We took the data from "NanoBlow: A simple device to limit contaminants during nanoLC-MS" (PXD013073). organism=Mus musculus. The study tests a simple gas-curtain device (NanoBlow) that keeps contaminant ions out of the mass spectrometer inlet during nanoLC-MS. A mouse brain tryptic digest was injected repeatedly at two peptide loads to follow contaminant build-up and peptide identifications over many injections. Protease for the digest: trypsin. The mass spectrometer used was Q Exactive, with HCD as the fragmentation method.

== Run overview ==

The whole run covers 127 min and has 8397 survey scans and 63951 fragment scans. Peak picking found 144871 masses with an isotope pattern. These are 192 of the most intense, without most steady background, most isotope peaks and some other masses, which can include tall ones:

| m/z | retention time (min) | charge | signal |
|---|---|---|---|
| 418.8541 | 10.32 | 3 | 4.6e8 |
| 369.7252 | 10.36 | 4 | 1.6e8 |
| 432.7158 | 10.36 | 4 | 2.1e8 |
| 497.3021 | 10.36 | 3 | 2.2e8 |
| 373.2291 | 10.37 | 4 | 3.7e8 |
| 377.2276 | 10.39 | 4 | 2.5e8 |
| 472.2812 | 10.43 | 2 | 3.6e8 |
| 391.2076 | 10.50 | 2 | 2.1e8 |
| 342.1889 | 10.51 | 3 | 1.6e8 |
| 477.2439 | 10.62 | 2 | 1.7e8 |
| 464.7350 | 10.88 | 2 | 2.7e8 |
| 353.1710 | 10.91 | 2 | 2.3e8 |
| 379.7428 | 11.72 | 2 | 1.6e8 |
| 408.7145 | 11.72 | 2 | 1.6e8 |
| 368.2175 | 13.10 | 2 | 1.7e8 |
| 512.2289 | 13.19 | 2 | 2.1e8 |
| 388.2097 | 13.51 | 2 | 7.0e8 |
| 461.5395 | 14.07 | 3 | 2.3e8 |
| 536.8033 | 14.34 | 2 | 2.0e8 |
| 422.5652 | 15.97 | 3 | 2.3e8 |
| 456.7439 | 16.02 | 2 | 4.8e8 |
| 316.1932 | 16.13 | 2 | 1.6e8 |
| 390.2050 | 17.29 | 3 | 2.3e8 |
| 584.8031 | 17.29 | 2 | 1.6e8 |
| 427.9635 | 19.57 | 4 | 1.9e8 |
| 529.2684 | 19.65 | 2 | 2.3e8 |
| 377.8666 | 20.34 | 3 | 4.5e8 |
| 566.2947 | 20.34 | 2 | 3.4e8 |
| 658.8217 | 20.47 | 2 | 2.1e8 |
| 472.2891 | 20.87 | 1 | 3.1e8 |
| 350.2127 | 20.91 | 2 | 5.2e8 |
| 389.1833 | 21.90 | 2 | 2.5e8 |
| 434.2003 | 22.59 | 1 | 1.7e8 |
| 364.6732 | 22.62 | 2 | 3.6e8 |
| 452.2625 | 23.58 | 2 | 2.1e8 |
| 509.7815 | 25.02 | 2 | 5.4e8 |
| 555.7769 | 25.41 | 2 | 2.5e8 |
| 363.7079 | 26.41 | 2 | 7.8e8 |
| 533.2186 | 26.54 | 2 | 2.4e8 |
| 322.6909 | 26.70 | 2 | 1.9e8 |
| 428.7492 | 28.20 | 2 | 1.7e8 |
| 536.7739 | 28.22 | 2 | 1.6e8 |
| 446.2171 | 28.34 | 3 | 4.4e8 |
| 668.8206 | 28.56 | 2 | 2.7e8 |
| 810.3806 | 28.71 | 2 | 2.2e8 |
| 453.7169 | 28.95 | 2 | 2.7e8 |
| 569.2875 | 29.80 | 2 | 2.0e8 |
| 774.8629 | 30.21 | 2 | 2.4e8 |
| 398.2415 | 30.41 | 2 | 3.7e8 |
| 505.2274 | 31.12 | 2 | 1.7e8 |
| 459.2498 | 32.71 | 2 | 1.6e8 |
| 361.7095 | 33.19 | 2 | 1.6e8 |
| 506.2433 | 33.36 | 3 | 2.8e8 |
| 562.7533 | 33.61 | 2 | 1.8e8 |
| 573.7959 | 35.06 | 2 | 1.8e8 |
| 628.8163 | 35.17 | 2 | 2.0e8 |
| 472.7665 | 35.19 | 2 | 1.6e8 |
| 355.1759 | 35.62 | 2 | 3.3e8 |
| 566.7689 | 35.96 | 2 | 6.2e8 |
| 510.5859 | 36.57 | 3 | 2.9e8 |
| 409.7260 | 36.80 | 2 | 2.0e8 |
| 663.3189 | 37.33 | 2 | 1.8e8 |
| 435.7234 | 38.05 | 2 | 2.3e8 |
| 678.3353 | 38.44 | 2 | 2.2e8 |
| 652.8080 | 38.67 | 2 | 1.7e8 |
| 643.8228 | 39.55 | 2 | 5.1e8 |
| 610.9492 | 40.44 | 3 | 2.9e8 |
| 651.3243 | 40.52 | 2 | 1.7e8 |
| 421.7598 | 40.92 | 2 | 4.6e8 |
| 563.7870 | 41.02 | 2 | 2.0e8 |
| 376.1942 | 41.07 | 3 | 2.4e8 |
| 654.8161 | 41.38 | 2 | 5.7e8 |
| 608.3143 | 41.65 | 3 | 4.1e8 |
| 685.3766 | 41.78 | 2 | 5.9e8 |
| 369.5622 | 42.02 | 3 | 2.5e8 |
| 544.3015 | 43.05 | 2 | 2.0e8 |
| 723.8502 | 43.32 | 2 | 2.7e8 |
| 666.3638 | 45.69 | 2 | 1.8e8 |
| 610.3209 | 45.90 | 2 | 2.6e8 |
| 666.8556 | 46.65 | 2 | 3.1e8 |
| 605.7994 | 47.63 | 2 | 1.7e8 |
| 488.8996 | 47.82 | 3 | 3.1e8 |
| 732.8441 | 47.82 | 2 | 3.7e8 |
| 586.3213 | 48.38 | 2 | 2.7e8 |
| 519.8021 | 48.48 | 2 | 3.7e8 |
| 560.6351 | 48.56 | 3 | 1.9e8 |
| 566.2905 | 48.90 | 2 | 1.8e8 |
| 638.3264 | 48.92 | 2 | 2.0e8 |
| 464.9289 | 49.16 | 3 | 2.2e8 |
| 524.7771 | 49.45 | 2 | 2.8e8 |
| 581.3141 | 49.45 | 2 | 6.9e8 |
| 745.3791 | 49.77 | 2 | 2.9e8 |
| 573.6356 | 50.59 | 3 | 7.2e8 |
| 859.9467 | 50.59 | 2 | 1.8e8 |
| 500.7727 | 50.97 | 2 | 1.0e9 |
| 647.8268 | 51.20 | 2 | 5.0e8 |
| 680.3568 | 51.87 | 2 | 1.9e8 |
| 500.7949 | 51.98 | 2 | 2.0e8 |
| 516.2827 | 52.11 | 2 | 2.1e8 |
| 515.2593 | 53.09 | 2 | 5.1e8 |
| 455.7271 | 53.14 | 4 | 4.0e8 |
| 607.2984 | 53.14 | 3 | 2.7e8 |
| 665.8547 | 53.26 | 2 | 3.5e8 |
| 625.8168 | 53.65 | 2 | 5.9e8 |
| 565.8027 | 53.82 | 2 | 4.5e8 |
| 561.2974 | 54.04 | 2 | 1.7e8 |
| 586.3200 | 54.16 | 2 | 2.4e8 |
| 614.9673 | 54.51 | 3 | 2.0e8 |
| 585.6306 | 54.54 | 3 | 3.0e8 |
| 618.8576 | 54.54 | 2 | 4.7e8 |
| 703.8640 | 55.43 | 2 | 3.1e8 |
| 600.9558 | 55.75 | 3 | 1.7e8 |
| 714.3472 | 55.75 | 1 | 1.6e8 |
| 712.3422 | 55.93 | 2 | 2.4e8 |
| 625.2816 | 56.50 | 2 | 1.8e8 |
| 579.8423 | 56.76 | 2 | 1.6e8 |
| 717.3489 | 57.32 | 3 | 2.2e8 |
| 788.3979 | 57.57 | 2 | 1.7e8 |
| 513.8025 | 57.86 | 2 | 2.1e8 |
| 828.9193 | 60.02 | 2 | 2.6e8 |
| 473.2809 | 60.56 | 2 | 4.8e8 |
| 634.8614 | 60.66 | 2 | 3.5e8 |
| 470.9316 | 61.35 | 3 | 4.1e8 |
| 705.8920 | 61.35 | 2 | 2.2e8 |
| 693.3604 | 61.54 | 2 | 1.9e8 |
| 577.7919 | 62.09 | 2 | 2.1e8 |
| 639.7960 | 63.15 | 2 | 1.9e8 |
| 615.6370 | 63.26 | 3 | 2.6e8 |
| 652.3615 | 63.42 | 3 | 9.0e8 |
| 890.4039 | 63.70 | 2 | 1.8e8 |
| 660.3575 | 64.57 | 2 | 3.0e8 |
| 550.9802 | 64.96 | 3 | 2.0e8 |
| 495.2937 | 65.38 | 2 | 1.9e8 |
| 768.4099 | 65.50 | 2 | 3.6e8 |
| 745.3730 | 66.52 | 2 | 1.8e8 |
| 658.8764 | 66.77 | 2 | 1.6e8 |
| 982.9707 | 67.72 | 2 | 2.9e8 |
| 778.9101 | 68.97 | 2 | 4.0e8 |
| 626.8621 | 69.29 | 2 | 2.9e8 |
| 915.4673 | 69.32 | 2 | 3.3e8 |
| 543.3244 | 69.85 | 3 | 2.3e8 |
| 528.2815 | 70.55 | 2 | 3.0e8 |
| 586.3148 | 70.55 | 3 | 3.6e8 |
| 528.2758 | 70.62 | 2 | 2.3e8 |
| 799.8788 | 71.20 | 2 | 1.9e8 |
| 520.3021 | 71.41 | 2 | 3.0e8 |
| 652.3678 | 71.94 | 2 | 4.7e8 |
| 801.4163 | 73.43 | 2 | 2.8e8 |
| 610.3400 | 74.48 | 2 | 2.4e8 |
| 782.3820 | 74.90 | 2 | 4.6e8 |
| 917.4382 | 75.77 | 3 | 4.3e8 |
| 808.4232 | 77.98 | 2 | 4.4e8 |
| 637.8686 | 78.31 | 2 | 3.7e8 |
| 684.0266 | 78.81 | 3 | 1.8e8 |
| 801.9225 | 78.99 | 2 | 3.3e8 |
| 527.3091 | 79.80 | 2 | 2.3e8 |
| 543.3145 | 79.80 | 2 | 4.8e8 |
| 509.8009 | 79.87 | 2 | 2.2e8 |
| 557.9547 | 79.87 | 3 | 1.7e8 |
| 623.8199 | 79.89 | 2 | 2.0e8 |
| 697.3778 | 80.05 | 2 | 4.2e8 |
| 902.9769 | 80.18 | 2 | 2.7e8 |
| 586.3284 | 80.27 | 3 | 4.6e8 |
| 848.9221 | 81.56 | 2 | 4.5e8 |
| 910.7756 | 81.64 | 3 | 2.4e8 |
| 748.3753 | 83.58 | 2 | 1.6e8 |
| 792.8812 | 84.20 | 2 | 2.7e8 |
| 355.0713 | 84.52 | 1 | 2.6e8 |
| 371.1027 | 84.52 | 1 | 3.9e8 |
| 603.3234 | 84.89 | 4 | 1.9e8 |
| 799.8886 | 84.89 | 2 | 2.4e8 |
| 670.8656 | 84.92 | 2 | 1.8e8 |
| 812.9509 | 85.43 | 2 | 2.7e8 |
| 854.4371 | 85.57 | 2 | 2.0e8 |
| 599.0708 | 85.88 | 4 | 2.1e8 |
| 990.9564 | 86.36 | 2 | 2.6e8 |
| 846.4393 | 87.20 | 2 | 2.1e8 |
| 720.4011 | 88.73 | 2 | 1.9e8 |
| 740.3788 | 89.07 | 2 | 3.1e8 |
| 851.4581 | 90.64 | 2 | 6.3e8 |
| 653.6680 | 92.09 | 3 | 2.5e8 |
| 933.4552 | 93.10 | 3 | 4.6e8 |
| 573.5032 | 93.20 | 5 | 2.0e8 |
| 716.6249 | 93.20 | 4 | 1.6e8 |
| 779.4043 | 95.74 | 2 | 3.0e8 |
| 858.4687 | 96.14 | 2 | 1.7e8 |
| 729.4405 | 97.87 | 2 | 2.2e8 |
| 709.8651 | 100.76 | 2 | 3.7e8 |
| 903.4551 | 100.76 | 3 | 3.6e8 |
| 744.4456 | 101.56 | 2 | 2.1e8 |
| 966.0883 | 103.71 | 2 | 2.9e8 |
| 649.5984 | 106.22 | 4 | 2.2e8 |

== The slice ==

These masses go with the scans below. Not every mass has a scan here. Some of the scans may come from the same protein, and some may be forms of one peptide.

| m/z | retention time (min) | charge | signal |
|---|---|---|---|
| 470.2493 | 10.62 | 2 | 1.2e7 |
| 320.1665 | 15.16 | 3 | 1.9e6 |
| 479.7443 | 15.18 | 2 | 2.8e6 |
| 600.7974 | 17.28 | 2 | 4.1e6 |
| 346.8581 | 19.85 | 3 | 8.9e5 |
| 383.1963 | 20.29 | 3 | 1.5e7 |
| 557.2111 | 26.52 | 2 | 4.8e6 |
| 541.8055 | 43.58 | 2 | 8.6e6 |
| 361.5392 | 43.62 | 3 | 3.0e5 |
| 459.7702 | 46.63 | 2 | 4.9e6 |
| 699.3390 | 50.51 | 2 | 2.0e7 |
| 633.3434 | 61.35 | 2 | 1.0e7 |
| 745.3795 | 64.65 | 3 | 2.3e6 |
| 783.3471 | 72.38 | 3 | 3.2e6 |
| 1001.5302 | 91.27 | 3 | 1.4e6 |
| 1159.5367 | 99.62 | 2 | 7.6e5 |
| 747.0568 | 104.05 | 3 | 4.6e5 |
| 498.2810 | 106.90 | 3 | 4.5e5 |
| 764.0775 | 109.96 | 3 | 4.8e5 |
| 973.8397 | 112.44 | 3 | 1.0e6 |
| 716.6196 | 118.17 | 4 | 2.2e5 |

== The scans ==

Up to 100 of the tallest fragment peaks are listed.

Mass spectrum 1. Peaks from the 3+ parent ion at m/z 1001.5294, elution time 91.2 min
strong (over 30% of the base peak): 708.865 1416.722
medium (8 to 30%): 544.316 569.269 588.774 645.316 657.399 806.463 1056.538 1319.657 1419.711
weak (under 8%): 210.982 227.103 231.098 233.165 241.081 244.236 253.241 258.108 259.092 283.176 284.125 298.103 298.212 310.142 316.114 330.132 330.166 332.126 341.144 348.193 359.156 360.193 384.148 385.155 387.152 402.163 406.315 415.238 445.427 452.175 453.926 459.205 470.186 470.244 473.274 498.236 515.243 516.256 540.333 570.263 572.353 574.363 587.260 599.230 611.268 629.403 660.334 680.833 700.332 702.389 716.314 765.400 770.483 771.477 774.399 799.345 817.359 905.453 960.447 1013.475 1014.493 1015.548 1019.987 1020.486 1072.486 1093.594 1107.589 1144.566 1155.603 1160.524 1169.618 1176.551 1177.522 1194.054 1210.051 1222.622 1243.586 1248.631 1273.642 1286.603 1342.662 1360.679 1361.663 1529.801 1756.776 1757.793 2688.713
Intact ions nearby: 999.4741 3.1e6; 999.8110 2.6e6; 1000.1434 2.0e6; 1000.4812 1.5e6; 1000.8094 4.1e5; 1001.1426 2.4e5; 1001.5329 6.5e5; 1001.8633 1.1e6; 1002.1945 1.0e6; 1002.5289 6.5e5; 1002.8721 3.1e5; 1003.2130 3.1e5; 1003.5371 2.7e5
Explained peaks: 572.353 y5 | 806.463 y7 | 1107.589 y10 | 1222.622 y11 | 1319.657 y12 | 660.334 y12 2+ | 1416.722 y13 | 708.865 y13 2+ | 1529.801 y14 | 765.400 y14 2+ | 1093.594 y20 2+ | 330.166 b3 | 459.205 b4 | 587.260 b6 | 716.314 b7 | 817.359 b8 | 1013.475 b10 | 1176.551 b11 | 1360.679 b13 | 799.345 b8-H2O | 1342.662 b13-H2O | 227.103 int. EP | 231.098 int. ET | 241.081 int. EE-H2O | 258.108 int. EGA | 259.092 int. EE | 284.125 int. PDA | 298.103 int. EEG-H2O | 298.212 int. LAL | 310.142 int. PPD | 316.114 int. EEG | 348.193 int. YLA | 359.156 int. GAET | 360.193 int. PVY | 387.152 int. EEGA | 473.274 int. PVYL | 544.316 int. PVYLA | 611.268 int. PPDATE | 657.399 int. PVYLAL
Ranking:
* TVEEGAETPVYLALLPPDATEPHGQLVR 0.99
Protein: Carbonyl reductase [NADPH] 3 (Cbr3, Q8K354)

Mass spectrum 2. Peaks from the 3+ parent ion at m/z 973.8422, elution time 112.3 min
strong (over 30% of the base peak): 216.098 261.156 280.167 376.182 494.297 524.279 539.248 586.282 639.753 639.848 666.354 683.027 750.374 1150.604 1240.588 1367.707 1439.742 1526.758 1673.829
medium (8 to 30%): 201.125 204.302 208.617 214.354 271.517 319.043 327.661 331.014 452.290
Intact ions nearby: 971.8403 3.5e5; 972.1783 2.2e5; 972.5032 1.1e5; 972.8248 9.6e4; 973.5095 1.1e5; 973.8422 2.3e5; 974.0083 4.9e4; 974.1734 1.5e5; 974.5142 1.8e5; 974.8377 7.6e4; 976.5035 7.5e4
Explained peaks: 261.156 y2 | 376.182 y3 | 539.248 y4 | 1240.588 y10 | 750.374 b7 | 524.279 b10 2+ | 586.282 b6-NH3
Ranking:
* KSQTTGFPSLITIFSAPNYLDVYN[Deamidated]NK 0.55
Protein: Protein phosphatase 3 catalytic subunit alpha (Ppp3ca, P63328) (or a close relative), if the peptide is right

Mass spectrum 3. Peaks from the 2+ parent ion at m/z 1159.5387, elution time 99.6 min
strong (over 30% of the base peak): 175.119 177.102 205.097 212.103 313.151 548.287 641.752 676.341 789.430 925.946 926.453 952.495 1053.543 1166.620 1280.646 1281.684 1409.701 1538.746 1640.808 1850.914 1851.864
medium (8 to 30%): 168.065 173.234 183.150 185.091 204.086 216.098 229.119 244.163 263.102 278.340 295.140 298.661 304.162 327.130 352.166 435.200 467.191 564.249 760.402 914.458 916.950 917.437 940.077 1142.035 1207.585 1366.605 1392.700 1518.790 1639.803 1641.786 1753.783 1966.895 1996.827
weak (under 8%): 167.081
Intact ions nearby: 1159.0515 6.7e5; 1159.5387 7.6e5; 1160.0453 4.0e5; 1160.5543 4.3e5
Explained peaks: 175.119 y1 | 304.162 y2 | 435.200 y3 | 548.287 y4 | 676.341 y5 | 789.430 y6 | 952.495 y7 | 1053.543 y8 | 1166.620 y9 | 1280.646 y10 | 1409.701 y11 | 1538.746 y12 | 1639.803 y13 | 1851.864 y15 | 926.453 y15 2+ | 1966.895 y16 | 205.097 b2 | 352.166 b3 | 467.191 b4 | 564.249 b5 | 1366.605 b12 | 1392.700 y11-NH3 | 917.437 y15-H2O 2+ | 1753.783 b15-NH3 | 177.102 a2 | 263.102 int. FD | 1640.808 y13 isotope
Ranking:
* GFFDPN[Deamidated]TEENLTYLQLMER 0.75
* GFFDPNTEENLTYLQLMER with an M+1 precursor 0.25
Protein: Plectin (Plec, Q9QXS1)

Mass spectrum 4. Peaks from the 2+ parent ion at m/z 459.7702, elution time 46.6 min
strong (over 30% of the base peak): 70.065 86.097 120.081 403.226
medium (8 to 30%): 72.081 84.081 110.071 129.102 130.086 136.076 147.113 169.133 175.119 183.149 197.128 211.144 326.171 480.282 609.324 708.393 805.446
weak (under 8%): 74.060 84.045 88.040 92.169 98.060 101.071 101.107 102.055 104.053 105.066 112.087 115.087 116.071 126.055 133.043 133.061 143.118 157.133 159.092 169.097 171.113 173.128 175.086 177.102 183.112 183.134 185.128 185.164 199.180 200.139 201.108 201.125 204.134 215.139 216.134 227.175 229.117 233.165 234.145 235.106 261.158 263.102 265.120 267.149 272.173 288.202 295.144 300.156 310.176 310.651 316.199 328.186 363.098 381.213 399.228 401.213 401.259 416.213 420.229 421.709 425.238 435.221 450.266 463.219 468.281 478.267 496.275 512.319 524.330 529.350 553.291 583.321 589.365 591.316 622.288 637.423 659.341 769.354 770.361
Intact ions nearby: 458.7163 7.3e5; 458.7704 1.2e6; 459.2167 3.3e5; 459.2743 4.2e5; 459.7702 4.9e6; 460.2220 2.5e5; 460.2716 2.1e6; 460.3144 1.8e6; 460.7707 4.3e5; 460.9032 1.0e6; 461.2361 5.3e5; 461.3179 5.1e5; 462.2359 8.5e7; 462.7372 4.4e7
Explained peaks: 147.113 y1 | 310.176 y2 | 381.213 y3 | 480.282 y4 | 609.324 y5 | 708.393 y6 | 805.446 y7 | 403.226 y7 2+ | 211.144 b2 | 129.102 y1-H2O | 130.086 y1-NH3 | 591.316 y5-H2O | 183.149 a2 | 143.118 int. VA-CO | 169.133 int. PV-CO | 171.113 int. VA | 197.128 int. PV | 201.125 int. VE-CO | 229.117 int. VE | 235.106 int. AY | 300.156 int. EVA | 326.171 int. PVE | 328.186 int. VEV | 425.238 int. PVEV | 463.219 int. EVAY | 496.275 int. PVEVA | 659.341 int. PVEVAY | 70.065 imm P | 72.081 imm V | 84.045 imm E-H2O | 84.081 imm K-NH3 | 86.097 imm L/I | 101.107 imm K | 102.055 imm E | 136.076 imm Y
Ranking:
* LPVEVAYK 0.99
Protein: Plectin (Plec, Q9QXS1)

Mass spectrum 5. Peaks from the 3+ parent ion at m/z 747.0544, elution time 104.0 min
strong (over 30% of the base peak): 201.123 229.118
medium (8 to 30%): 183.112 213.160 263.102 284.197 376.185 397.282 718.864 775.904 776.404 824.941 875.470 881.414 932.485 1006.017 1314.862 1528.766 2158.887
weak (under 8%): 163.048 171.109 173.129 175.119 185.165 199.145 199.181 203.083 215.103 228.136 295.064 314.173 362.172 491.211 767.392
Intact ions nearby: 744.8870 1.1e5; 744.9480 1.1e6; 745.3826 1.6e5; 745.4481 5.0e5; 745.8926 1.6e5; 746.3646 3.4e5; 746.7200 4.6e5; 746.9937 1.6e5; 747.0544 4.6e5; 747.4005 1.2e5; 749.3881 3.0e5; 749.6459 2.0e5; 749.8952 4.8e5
Explained peaks: 881.414 y7 | 718.864 y12 2+ | 824.941 y14 2+ | 229.118 b2 | 376.185 b3 | 491.211 b4 | 775.904 b14-H2O 2+ | 776.404 b14-NH3 2+ | 201.123 a2 | 185.165 int. VI-CO | 199.145 int. VV | 213.160 int. VI | 215.103 int. DV | 228.136 int. VQ | 263.102 int. FD | 314.173 int. DVV | 362.172 int. FDV
Ranking:
* DLFDVVIVQAEKPNFFNDK with an M+1 precursor 0.60
* DLFDVVIVQ[Deamidated]AEKPNFFNDK 0.10
Protein: 5'-nucleotidase domain-containing protein 3 (Nt5dc3, Q3UHB1), if the peptide is right

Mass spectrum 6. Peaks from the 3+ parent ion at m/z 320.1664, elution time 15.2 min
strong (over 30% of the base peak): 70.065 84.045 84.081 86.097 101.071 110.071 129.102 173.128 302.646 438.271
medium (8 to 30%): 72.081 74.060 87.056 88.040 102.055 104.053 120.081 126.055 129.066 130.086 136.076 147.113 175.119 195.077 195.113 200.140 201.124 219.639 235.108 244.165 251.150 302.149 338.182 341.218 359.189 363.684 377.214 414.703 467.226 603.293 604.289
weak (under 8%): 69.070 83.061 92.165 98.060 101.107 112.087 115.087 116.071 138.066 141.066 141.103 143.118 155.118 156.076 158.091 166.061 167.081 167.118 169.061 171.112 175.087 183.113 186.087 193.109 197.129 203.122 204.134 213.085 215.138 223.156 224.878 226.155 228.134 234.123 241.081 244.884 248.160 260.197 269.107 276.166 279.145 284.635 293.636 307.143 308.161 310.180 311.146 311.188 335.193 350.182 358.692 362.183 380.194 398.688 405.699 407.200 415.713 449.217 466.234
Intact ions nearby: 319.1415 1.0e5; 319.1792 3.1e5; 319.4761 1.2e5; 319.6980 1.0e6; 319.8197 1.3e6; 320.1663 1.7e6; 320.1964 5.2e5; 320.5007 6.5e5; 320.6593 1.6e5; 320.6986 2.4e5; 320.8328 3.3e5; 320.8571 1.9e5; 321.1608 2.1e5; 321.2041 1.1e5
Explained peaks: 147.113 y1 | 74.060 y1 2+ | 248.160 y2 | 335.193 y3 | 466.234 y4 | 603.293 y5 | 302.149 y5 2+ | 358.692 y6 2+ | 415.713 y7 2+ | 129.066 b2 | 129.102 y1-H2O | 130.086 y1-NH3 | 116.071 y2-NH3 2+ | 293.636 y5-NH3 2+ | 350.182 y6-NH3 2+ | 407.200 y7-NH3 2+ | 338.182 b4-H2O | 101.071 a2 | 84.081 imm K-NH3 | 86.097 imm L/I | 87.056 imm N | 101.107 imm K | 104.053 imm M | 110.071 imm H
Ranking:
* GANIHMSTK 0.99
Protein: Ankyrin-2 (Ank2, Q8C8R3)

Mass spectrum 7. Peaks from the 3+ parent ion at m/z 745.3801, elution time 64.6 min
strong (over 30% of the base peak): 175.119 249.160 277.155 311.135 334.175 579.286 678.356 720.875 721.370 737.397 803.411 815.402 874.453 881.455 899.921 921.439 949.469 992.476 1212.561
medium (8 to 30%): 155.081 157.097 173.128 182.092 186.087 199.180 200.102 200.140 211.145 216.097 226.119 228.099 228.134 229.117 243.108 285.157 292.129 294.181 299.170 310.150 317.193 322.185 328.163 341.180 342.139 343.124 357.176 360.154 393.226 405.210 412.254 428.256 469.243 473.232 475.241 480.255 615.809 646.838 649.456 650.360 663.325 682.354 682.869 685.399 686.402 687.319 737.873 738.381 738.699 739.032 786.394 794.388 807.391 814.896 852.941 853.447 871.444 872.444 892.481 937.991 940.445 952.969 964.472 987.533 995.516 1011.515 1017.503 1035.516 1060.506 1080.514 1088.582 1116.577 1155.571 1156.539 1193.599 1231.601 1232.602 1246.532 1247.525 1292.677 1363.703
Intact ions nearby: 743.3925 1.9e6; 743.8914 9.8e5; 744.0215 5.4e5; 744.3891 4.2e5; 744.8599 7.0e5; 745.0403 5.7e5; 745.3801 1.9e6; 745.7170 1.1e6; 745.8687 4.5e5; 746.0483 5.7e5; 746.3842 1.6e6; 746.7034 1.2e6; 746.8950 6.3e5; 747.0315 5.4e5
Explained peaks: 175.119 y1 | 317.193 y3 | 480.255 y4 | 650.360 y6 | 737.397 y7 | 874.453 y8 | 987.533 y9 | 1088.582 y10 | 1292.677 y12 | 646.838 y12 2+ | 1363.703 y13 | 682.354 y13 2+ | 803.411 y15 2+ | 852.941 y16 2+ | 881.455 y17 2+ | 937.991 y18 2+ | 360.154 b4 | 473.232 b5 | 737.873 y14-NH3 2+ | 872.444 y17-H2O 2+ | 228.099 b3-H2O | 342.139 b4-H2O | 343.124 b4-NH3 | 285.157 int. NLG | 334.175 int. AVY | 405.210 int. AVYA | 738.381 y14-NH3 2+ isotope
Ranking:
* GSTNLGVNQAGFTLHSAVYAAR 0.99
Protein: Alpha-adducin (Add1, Q9QYC0)

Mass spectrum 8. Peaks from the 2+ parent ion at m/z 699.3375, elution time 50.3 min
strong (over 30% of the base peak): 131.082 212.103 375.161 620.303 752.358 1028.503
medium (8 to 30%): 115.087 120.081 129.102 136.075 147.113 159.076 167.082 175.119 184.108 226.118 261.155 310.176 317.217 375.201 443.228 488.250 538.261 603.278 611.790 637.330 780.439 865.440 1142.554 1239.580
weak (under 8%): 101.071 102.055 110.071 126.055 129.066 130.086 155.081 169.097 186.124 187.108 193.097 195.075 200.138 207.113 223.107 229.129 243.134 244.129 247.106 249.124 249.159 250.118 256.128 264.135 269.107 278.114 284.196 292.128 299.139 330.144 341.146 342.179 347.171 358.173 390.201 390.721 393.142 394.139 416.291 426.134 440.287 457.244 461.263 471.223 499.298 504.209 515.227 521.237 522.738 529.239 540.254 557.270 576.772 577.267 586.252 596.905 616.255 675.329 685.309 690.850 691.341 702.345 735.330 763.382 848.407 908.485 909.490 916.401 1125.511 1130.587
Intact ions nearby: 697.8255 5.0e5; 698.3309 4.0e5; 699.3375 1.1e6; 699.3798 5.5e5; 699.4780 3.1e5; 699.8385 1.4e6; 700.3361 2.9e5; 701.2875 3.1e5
Explained peaks: 147.113 y1 | 261.155 y2 | 375.201 y3 | 538.261 y4 | 637.330 y5 | 752.358 y6 | 865.440 y7 | 1028.503 y8 | 1142.554 y9 | 620.303 y10 2+ | 159.076 b2 | 256.128 b3 | 129.102 y1-H2O | 130.086 y1-NH3 | 244.129 y2-NH3 | 358.173 y3-NH3 | 521.237 y4-NH3 | 735.330 y6-NH3 | 848.407 y7-NH3 | 1125.511 y9-NH3 | 611.790 y10-NH3 2+ | 515.227 b5-H2O | 131.082 a2 | 169.097 int. AP | 184.108 int. PN-CO | 212.103 int. PN | 250.118 int. NY-CO | 278.114 int. NY | 488.250 int. PNYL | 603.278 int. PNYLD | 702.345 int. PNYLDV | 136.075 imm Y
Ranking:
* SAPNYLDVYNNK 0.99
Protein: Protein phosphatase 3 catalytic subunit alpha (Ppp3ca, P63328) (or a close relative)

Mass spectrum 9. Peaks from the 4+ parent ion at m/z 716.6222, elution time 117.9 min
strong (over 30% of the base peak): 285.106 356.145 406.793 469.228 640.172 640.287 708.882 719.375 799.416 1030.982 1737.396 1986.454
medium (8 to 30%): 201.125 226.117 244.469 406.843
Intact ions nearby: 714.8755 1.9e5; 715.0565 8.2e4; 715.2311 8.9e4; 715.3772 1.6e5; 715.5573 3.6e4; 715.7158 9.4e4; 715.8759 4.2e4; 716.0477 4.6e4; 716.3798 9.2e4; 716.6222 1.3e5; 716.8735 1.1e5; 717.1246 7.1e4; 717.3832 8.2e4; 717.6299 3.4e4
Explained peaks: none made
Ranking: no reliable match

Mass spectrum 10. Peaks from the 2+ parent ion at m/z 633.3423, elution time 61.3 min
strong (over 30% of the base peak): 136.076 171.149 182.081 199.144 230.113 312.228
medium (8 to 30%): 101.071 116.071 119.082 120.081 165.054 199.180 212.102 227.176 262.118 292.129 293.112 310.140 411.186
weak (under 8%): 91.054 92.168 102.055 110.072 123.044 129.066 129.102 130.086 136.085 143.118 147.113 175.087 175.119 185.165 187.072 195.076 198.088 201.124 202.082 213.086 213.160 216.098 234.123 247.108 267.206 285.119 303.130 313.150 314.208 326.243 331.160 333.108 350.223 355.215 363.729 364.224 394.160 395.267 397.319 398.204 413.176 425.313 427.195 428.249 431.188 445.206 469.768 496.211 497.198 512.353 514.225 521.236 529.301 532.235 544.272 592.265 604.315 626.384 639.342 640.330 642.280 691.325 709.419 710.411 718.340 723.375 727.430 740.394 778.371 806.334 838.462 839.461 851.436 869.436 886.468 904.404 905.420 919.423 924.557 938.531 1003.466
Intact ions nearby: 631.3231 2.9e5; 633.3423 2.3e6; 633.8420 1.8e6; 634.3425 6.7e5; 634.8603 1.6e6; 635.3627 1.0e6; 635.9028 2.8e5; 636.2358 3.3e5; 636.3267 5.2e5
Explained peaks: 182.081 y1 | 310.140 y2 | 411.186 y3 | 199.144 b2 | 312.228 b3 | 425.313 b4 | 626.384 b6 | 727.430 b7 | 292.129 y2-H2O | 293.112 y2-NH3 | 394.160 y3-NH3 | 521.236 y4-H2O | 709.419 b7-H2O | 710.411 b7-NH3 | 838.462 b8-NH3 | 938.531 b9-H2O | 171.149 a2 | 397.319 a4 | 185.165 int. VL-CO | 198.088 int. NT-H2O | 199.180 int. LL-CO | 201.124 int. LS | 202.082 int. SN | 212.102 int. TQ-H2O | 213.160 int. VL | 216.098 int. NT | 227.176 int. LL | 230.113 int. TQ | 285.119 int. SNT-H2O | 303.130 int. SNT | 313.150 int. TQT-H2O | 314.208 int. LLS | 326.243 int. VLL | 331.160 int. TQT | 428.249 int. LLSN | 431.188 int. SNTQ | 445.206 int. NTQT | 101.071 imm Q | 136.076 imm Y
Ranking:
* VVLLSNTQTQY 0.99
Protein: Neurotrimin (Ntm, Q99PJ0)

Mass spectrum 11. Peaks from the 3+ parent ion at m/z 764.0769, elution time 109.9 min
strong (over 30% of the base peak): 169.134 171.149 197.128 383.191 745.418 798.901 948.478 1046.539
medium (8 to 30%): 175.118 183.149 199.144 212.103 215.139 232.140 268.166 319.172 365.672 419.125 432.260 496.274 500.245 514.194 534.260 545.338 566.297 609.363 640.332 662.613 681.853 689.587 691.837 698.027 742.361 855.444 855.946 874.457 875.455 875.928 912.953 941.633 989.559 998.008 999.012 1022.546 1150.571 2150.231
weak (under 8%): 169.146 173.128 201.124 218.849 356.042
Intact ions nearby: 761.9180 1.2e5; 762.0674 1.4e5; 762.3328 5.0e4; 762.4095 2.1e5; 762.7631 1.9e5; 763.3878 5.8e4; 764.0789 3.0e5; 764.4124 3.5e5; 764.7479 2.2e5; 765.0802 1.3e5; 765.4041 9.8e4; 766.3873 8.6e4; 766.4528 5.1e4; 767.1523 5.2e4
Explained peaks: 175.118 y1 | 232.140 y2 | 319.172 y3 | 432.260 y4 | 545.338 y5 | 745.418 y7 | 691.837 y12 2+ | 742.361 y13 2+ | 798.901 y14 2+ | 855.444 y15 2+ | 912.953 y16 2+ | 948.478 y17 2+ | 998.008 y18 2+ | 1046.539 y19 2+ | 698.027 y19 3+ | 199.144 b2 | 171.149 a2 | 169.134 int. VP-CO | 173.128 int. LS-CO | 197.128 int. VP | 201.124 int. LS | 212.103 int. PN | 215.139 int. IT | 268.166 int. PVA | 383.191 int. PVAD | 496.274 int. PVADI | 609.363 int. PVADII | 855.946 y15 2+ isotope
Ranking:
* VVPVADIITPNQFEAELLSGR plus a sodium ion in place of a proton (+21.982 Da), site not determined 0.90
Protein: Pyridoxal kinase (Pdxk, Q8K183)

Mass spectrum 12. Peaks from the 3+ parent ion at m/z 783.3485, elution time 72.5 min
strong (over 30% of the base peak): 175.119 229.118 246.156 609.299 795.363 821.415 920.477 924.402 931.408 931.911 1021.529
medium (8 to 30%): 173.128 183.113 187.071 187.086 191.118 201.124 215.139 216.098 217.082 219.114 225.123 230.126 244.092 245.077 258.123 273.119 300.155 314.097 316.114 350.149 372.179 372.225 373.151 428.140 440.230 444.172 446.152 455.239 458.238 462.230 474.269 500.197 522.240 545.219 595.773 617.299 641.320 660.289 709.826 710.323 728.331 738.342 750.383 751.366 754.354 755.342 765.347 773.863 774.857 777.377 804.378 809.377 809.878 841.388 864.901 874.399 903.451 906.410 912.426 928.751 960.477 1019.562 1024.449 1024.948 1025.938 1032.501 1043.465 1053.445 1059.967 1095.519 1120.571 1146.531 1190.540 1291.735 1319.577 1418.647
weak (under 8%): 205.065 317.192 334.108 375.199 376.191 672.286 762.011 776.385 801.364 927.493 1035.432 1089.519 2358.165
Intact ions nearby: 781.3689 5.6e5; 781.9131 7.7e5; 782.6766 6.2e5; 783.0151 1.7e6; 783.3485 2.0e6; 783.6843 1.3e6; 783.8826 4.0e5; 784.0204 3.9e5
Explained peaks: 175.119 y1 | 246.156 y2 | 317.192 y3 | 617.299 y6 | 754.354 y7 | 841.388 y8 | 912.426 y9 | 1043.465 y10 | 522.240 y10 2+ | 1190.540 y11 | 595.773 y11 2+ | 1319.577 y12 | 660.289 y12 2+ | 1418.647 y13 | 709.826 y13 2+ | 773.863 y14 2+ | 809.377 y15 2+ | 931.408 y17 2+ | 1024.449 y18 2+ | 1059.967 y19 2+ | 229.118 b2 | 300.155 b3 | 765.347 y14-NH3 2+ | 201.124 a2 | 316.114 int. DEA | 373.151 int. DAW | 444.172 int. DEAQ | 710.323 y13 2+ isotope | 809.878 y15 2+ isotope | 931.911 y17 2+ isotope | 1024.948 y18 2+ isotope
Ranking:
* LDAWDEAQVEFMASHGNEAAR with an M+1 precursor 0.90
Protein: ArfGAP with dual PH domains 1 (Adap1, E9PY16)

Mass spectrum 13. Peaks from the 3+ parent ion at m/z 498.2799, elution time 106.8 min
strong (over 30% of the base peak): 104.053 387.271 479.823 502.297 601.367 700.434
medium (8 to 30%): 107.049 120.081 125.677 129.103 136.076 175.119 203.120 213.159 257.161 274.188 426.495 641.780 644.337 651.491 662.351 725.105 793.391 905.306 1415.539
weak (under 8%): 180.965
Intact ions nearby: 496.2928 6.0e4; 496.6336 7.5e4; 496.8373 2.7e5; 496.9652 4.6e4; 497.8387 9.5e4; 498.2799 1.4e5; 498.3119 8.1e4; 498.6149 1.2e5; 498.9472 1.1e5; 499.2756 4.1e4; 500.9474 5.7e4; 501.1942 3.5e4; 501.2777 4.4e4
Explained peaks: 175.119 y1 | 274.188 y2 | 387.271 y3 | 502.297 y4 | 601.367 y5 | 700.434 y6 | 662.351 b6 | 793.391 b7 | 257.161 y2-NH3 | 644.337 b6-H2O | 213.159 int. IV | 104.053 imm M | 120.081 imm F
Ranking:
* DKSFLAMVVDIVR 0.98
Protein: Pyridoxal kinase (Pdxk, Q8K183)

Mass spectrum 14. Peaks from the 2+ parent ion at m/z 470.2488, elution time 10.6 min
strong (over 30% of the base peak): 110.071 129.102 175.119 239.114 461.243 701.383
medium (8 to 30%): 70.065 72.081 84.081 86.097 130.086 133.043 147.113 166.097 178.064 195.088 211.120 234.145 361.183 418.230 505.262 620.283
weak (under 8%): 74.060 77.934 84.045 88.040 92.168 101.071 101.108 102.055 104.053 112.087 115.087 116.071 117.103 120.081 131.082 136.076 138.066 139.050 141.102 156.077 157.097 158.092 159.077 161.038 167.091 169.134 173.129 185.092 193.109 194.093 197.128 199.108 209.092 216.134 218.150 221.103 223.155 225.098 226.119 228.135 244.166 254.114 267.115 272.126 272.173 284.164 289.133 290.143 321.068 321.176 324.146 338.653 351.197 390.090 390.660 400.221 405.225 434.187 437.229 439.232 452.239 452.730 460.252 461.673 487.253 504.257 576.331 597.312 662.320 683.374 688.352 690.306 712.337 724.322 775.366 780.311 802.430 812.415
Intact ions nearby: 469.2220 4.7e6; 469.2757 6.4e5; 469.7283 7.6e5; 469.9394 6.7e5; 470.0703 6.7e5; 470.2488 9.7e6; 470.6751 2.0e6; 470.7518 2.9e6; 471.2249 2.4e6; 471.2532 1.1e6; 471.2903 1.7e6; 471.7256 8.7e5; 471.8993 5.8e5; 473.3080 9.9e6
Explained peaks: 147.113 y1 | 234.145 y2 | 321.176 y3 | 418.230 y4 | 505.262 y5 | 701.383 y7 | 351.197 y7 2+ | 802.430 y8 | 239.114 b2 | 129.102 y1-H2O | 130.086 y1-NH3 | 216.134 y2-H2O | 400.221 y4-H2O | 487.253 y5-H2O | 683.374 y7-H2O | 221.103 b2-H2O | 504.257 b5-H2O | 775.366 b8-H2O | 211.120 a2 | 461.243 precursor-H2O 2+ | 157.097 int. SP-CO | 169.134 int. PV-CO | 185.092 int. SP | 197.128 int. PV | 199.108 int. TP | 254.114 int. SPS-H2O | 272.126 int. SPS | 70.065 imm P | 72.081 imm V | 74.060 imm T | 84.081 imm K-NH3 | 101.108 imm K | 110.071 imm H
Ranking:
* HTPVSPSSK 0.99
Protein: Ankyrin-2 (Ank2, Q8C8R3)

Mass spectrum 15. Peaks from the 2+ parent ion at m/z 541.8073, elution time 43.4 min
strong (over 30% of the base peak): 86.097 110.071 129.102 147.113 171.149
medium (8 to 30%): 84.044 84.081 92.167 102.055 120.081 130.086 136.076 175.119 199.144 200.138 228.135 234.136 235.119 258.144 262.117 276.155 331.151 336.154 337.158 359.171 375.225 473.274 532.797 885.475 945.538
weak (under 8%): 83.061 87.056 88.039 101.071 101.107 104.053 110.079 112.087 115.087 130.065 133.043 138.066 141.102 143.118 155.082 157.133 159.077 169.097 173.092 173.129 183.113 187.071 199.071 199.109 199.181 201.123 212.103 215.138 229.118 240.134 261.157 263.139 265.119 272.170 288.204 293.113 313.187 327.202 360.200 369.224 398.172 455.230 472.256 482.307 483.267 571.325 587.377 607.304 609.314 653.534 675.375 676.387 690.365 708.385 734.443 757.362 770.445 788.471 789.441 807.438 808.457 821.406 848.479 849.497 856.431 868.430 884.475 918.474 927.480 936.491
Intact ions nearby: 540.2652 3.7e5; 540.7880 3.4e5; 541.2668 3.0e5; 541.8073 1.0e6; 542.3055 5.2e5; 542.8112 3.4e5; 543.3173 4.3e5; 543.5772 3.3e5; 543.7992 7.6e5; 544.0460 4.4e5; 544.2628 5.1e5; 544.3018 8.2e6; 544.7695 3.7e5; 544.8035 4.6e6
Explained peaks: 147.113 y1 | 276.155 y2 | 375.225 y3 | 587.377 y5 | 734.443 y6 | 848.479 y7 | 945.538 y8 | 473.274 y8 2+ | 235.119 b2 | 609.314 b5 | 708.385 b6 | 936.491 b8 | 129.102 y1-H2O | 130.086 y1-NH3 | 258.144 y2-H2O | 331.151 b3-H2O | 690.365 b6-H2O | 789.441 b7-H2O | 918.474 b8-H2O | 532.797 precursor-H2O 2+ | 171.149 int. VV-CO | 199.144 int. VV | 201.123 int. VE-CO | 212.103 int. PN | 229.118 int. VE | 261.157 int. FL | 262.117 int. NF | 359.171 int. PNF | 472.256 int. PNFL | 571.325 int. PNFLV | 84.044 imm E-H2O | 84.081 imm K-NH3 | 86.097 imm L/I | 87.056 imm N | 101.107 imm K | 102.055 imm E | 110.071 imm H | 120.081 imm F
Ranking:
* HPNFLVVEK 0.99
Protein: V-type proton ATPase subunit F (Atp6v1f, Q9D1K2)

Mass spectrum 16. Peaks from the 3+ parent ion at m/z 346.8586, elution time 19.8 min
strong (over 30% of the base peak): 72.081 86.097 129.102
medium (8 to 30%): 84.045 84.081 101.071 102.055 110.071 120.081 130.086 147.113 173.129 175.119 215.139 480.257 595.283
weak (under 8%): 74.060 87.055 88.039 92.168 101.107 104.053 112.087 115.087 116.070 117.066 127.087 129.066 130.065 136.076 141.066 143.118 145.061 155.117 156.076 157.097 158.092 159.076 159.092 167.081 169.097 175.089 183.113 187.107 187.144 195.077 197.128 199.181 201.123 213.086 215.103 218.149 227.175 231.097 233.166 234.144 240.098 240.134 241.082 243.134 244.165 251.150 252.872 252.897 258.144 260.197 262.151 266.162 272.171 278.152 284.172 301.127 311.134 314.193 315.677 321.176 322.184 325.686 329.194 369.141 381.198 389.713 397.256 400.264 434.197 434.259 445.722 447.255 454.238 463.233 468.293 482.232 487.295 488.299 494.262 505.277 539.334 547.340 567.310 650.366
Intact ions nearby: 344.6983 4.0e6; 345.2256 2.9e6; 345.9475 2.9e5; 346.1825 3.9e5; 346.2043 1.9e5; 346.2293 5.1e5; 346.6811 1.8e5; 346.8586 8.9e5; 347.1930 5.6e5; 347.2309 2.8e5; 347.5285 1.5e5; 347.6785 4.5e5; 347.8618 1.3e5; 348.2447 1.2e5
Explained peaks: 147.113 y1 | 74.060 y1 2+ | 284.172 y2 | 397.256 y3 | 468.293 y4 | 539.334 y5 | 243.134 b2 | 129.102 y1-H2O | 130.086 y1-NH3 | 266.162 y2-H2O | 650.366 y6-NH3 | 325.686 y6-NH3 2+ | 389.713 y7-H2O 2+ | 454.238 y8-H2O 2+ | 215.139 a2 | 84.045 imm E-H2O | 84.081 imm K-NH3 | 86.097 imm L/I | 101.071 imm Q | 101.107 imm K | 102.055 imm E | 110.071 imm H
Ranking:
* LEEQAALHK 0.99
Protein: Plectin (Plec, Q9QXS1)

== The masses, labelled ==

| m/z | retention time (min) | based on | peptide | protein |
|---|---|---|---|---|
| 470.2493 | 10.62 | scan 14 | HTPVSPSSK | Ank2 |
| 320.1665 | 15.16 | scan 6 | GANIHMSTK | Ank2 |
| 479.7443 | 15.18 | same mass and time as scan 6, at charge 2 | GANIHMSTK | Ank2 |
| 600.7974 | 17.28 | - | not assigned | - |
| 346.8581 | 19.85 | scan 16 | LEEQAALHK | Plec |
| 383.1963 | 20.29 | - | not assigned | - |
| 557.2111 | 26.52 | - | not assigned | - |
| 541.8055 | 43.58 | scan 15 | HPNFLVVEK | Atp6v1f |
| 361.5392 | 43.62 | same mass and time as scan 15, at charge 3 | HPNFLVVEK | Atp6v1f |
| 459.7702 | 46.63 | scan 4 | LPVEVAYK | Plec |
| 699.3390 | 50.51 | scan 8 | SAPNYLDVYNNK | Ppp3ca (or a close relative) |
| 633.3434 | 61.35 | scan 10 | VVLLSNTQTQY | Ntm |
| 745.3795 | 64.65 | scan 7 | GSTNLGVNQAGFTLHSAVYAAR | Add1 |
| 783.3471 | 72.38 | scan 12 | LDAWDEAQVEFMASHGNEAAR with an M+1 precursor | Adap1 |
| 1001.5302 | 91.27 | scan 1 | TVEEGAETPVYLALLPPDATEPHGQLVR | Cbr3 |
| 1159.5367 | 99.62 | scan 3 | GFFDPN[Deamidated]TEENLTYLQLMER (uncertain) | Plec |
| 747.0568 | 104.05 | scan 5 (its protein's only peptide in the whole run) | DLFDVVIVQAEKPNFFNDK with an M+1 precursor (uncertain) | Nt5dc3, if the peptide is right (rests on one peptide) |
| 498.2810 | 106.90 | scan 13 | DKSFLAMVVDIVR | Pdxk |
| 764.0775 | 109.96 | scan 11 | VVPVADIITPNQFEAELLSGR with a sodium ion in place of a proton (+21.982 Da); the site is not settled | Pdxk |
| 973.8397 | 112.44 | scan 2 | KSQTTGFPSLITIFSAPNYLDVYN[Deamidated]NK (uncertain) | Ppp3ca (or a close relative), if the peptide is right |
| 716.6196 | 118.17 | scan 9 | not assigned | - |

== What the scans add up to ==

- Scans 3, 4 and 16: 3 peptides of Plectin (Plec, Q9QXS1). These scans cover residues 2025-2033, 4205-4212 and 4233-4251 of its 4691 residues.
- Scans 6 and 14: 2 peptides of Ankyrin-2 (Ank2, Q8C8R3). These scans cover residues 685-693 and 1803-1811 of its 3898 residues.
- Scans 11 and 13: 2 peptides of Pyridoxal kinase (Pdxk, Q8K183). These scans cover residues 87-99 and 140-160 of its 312 residues.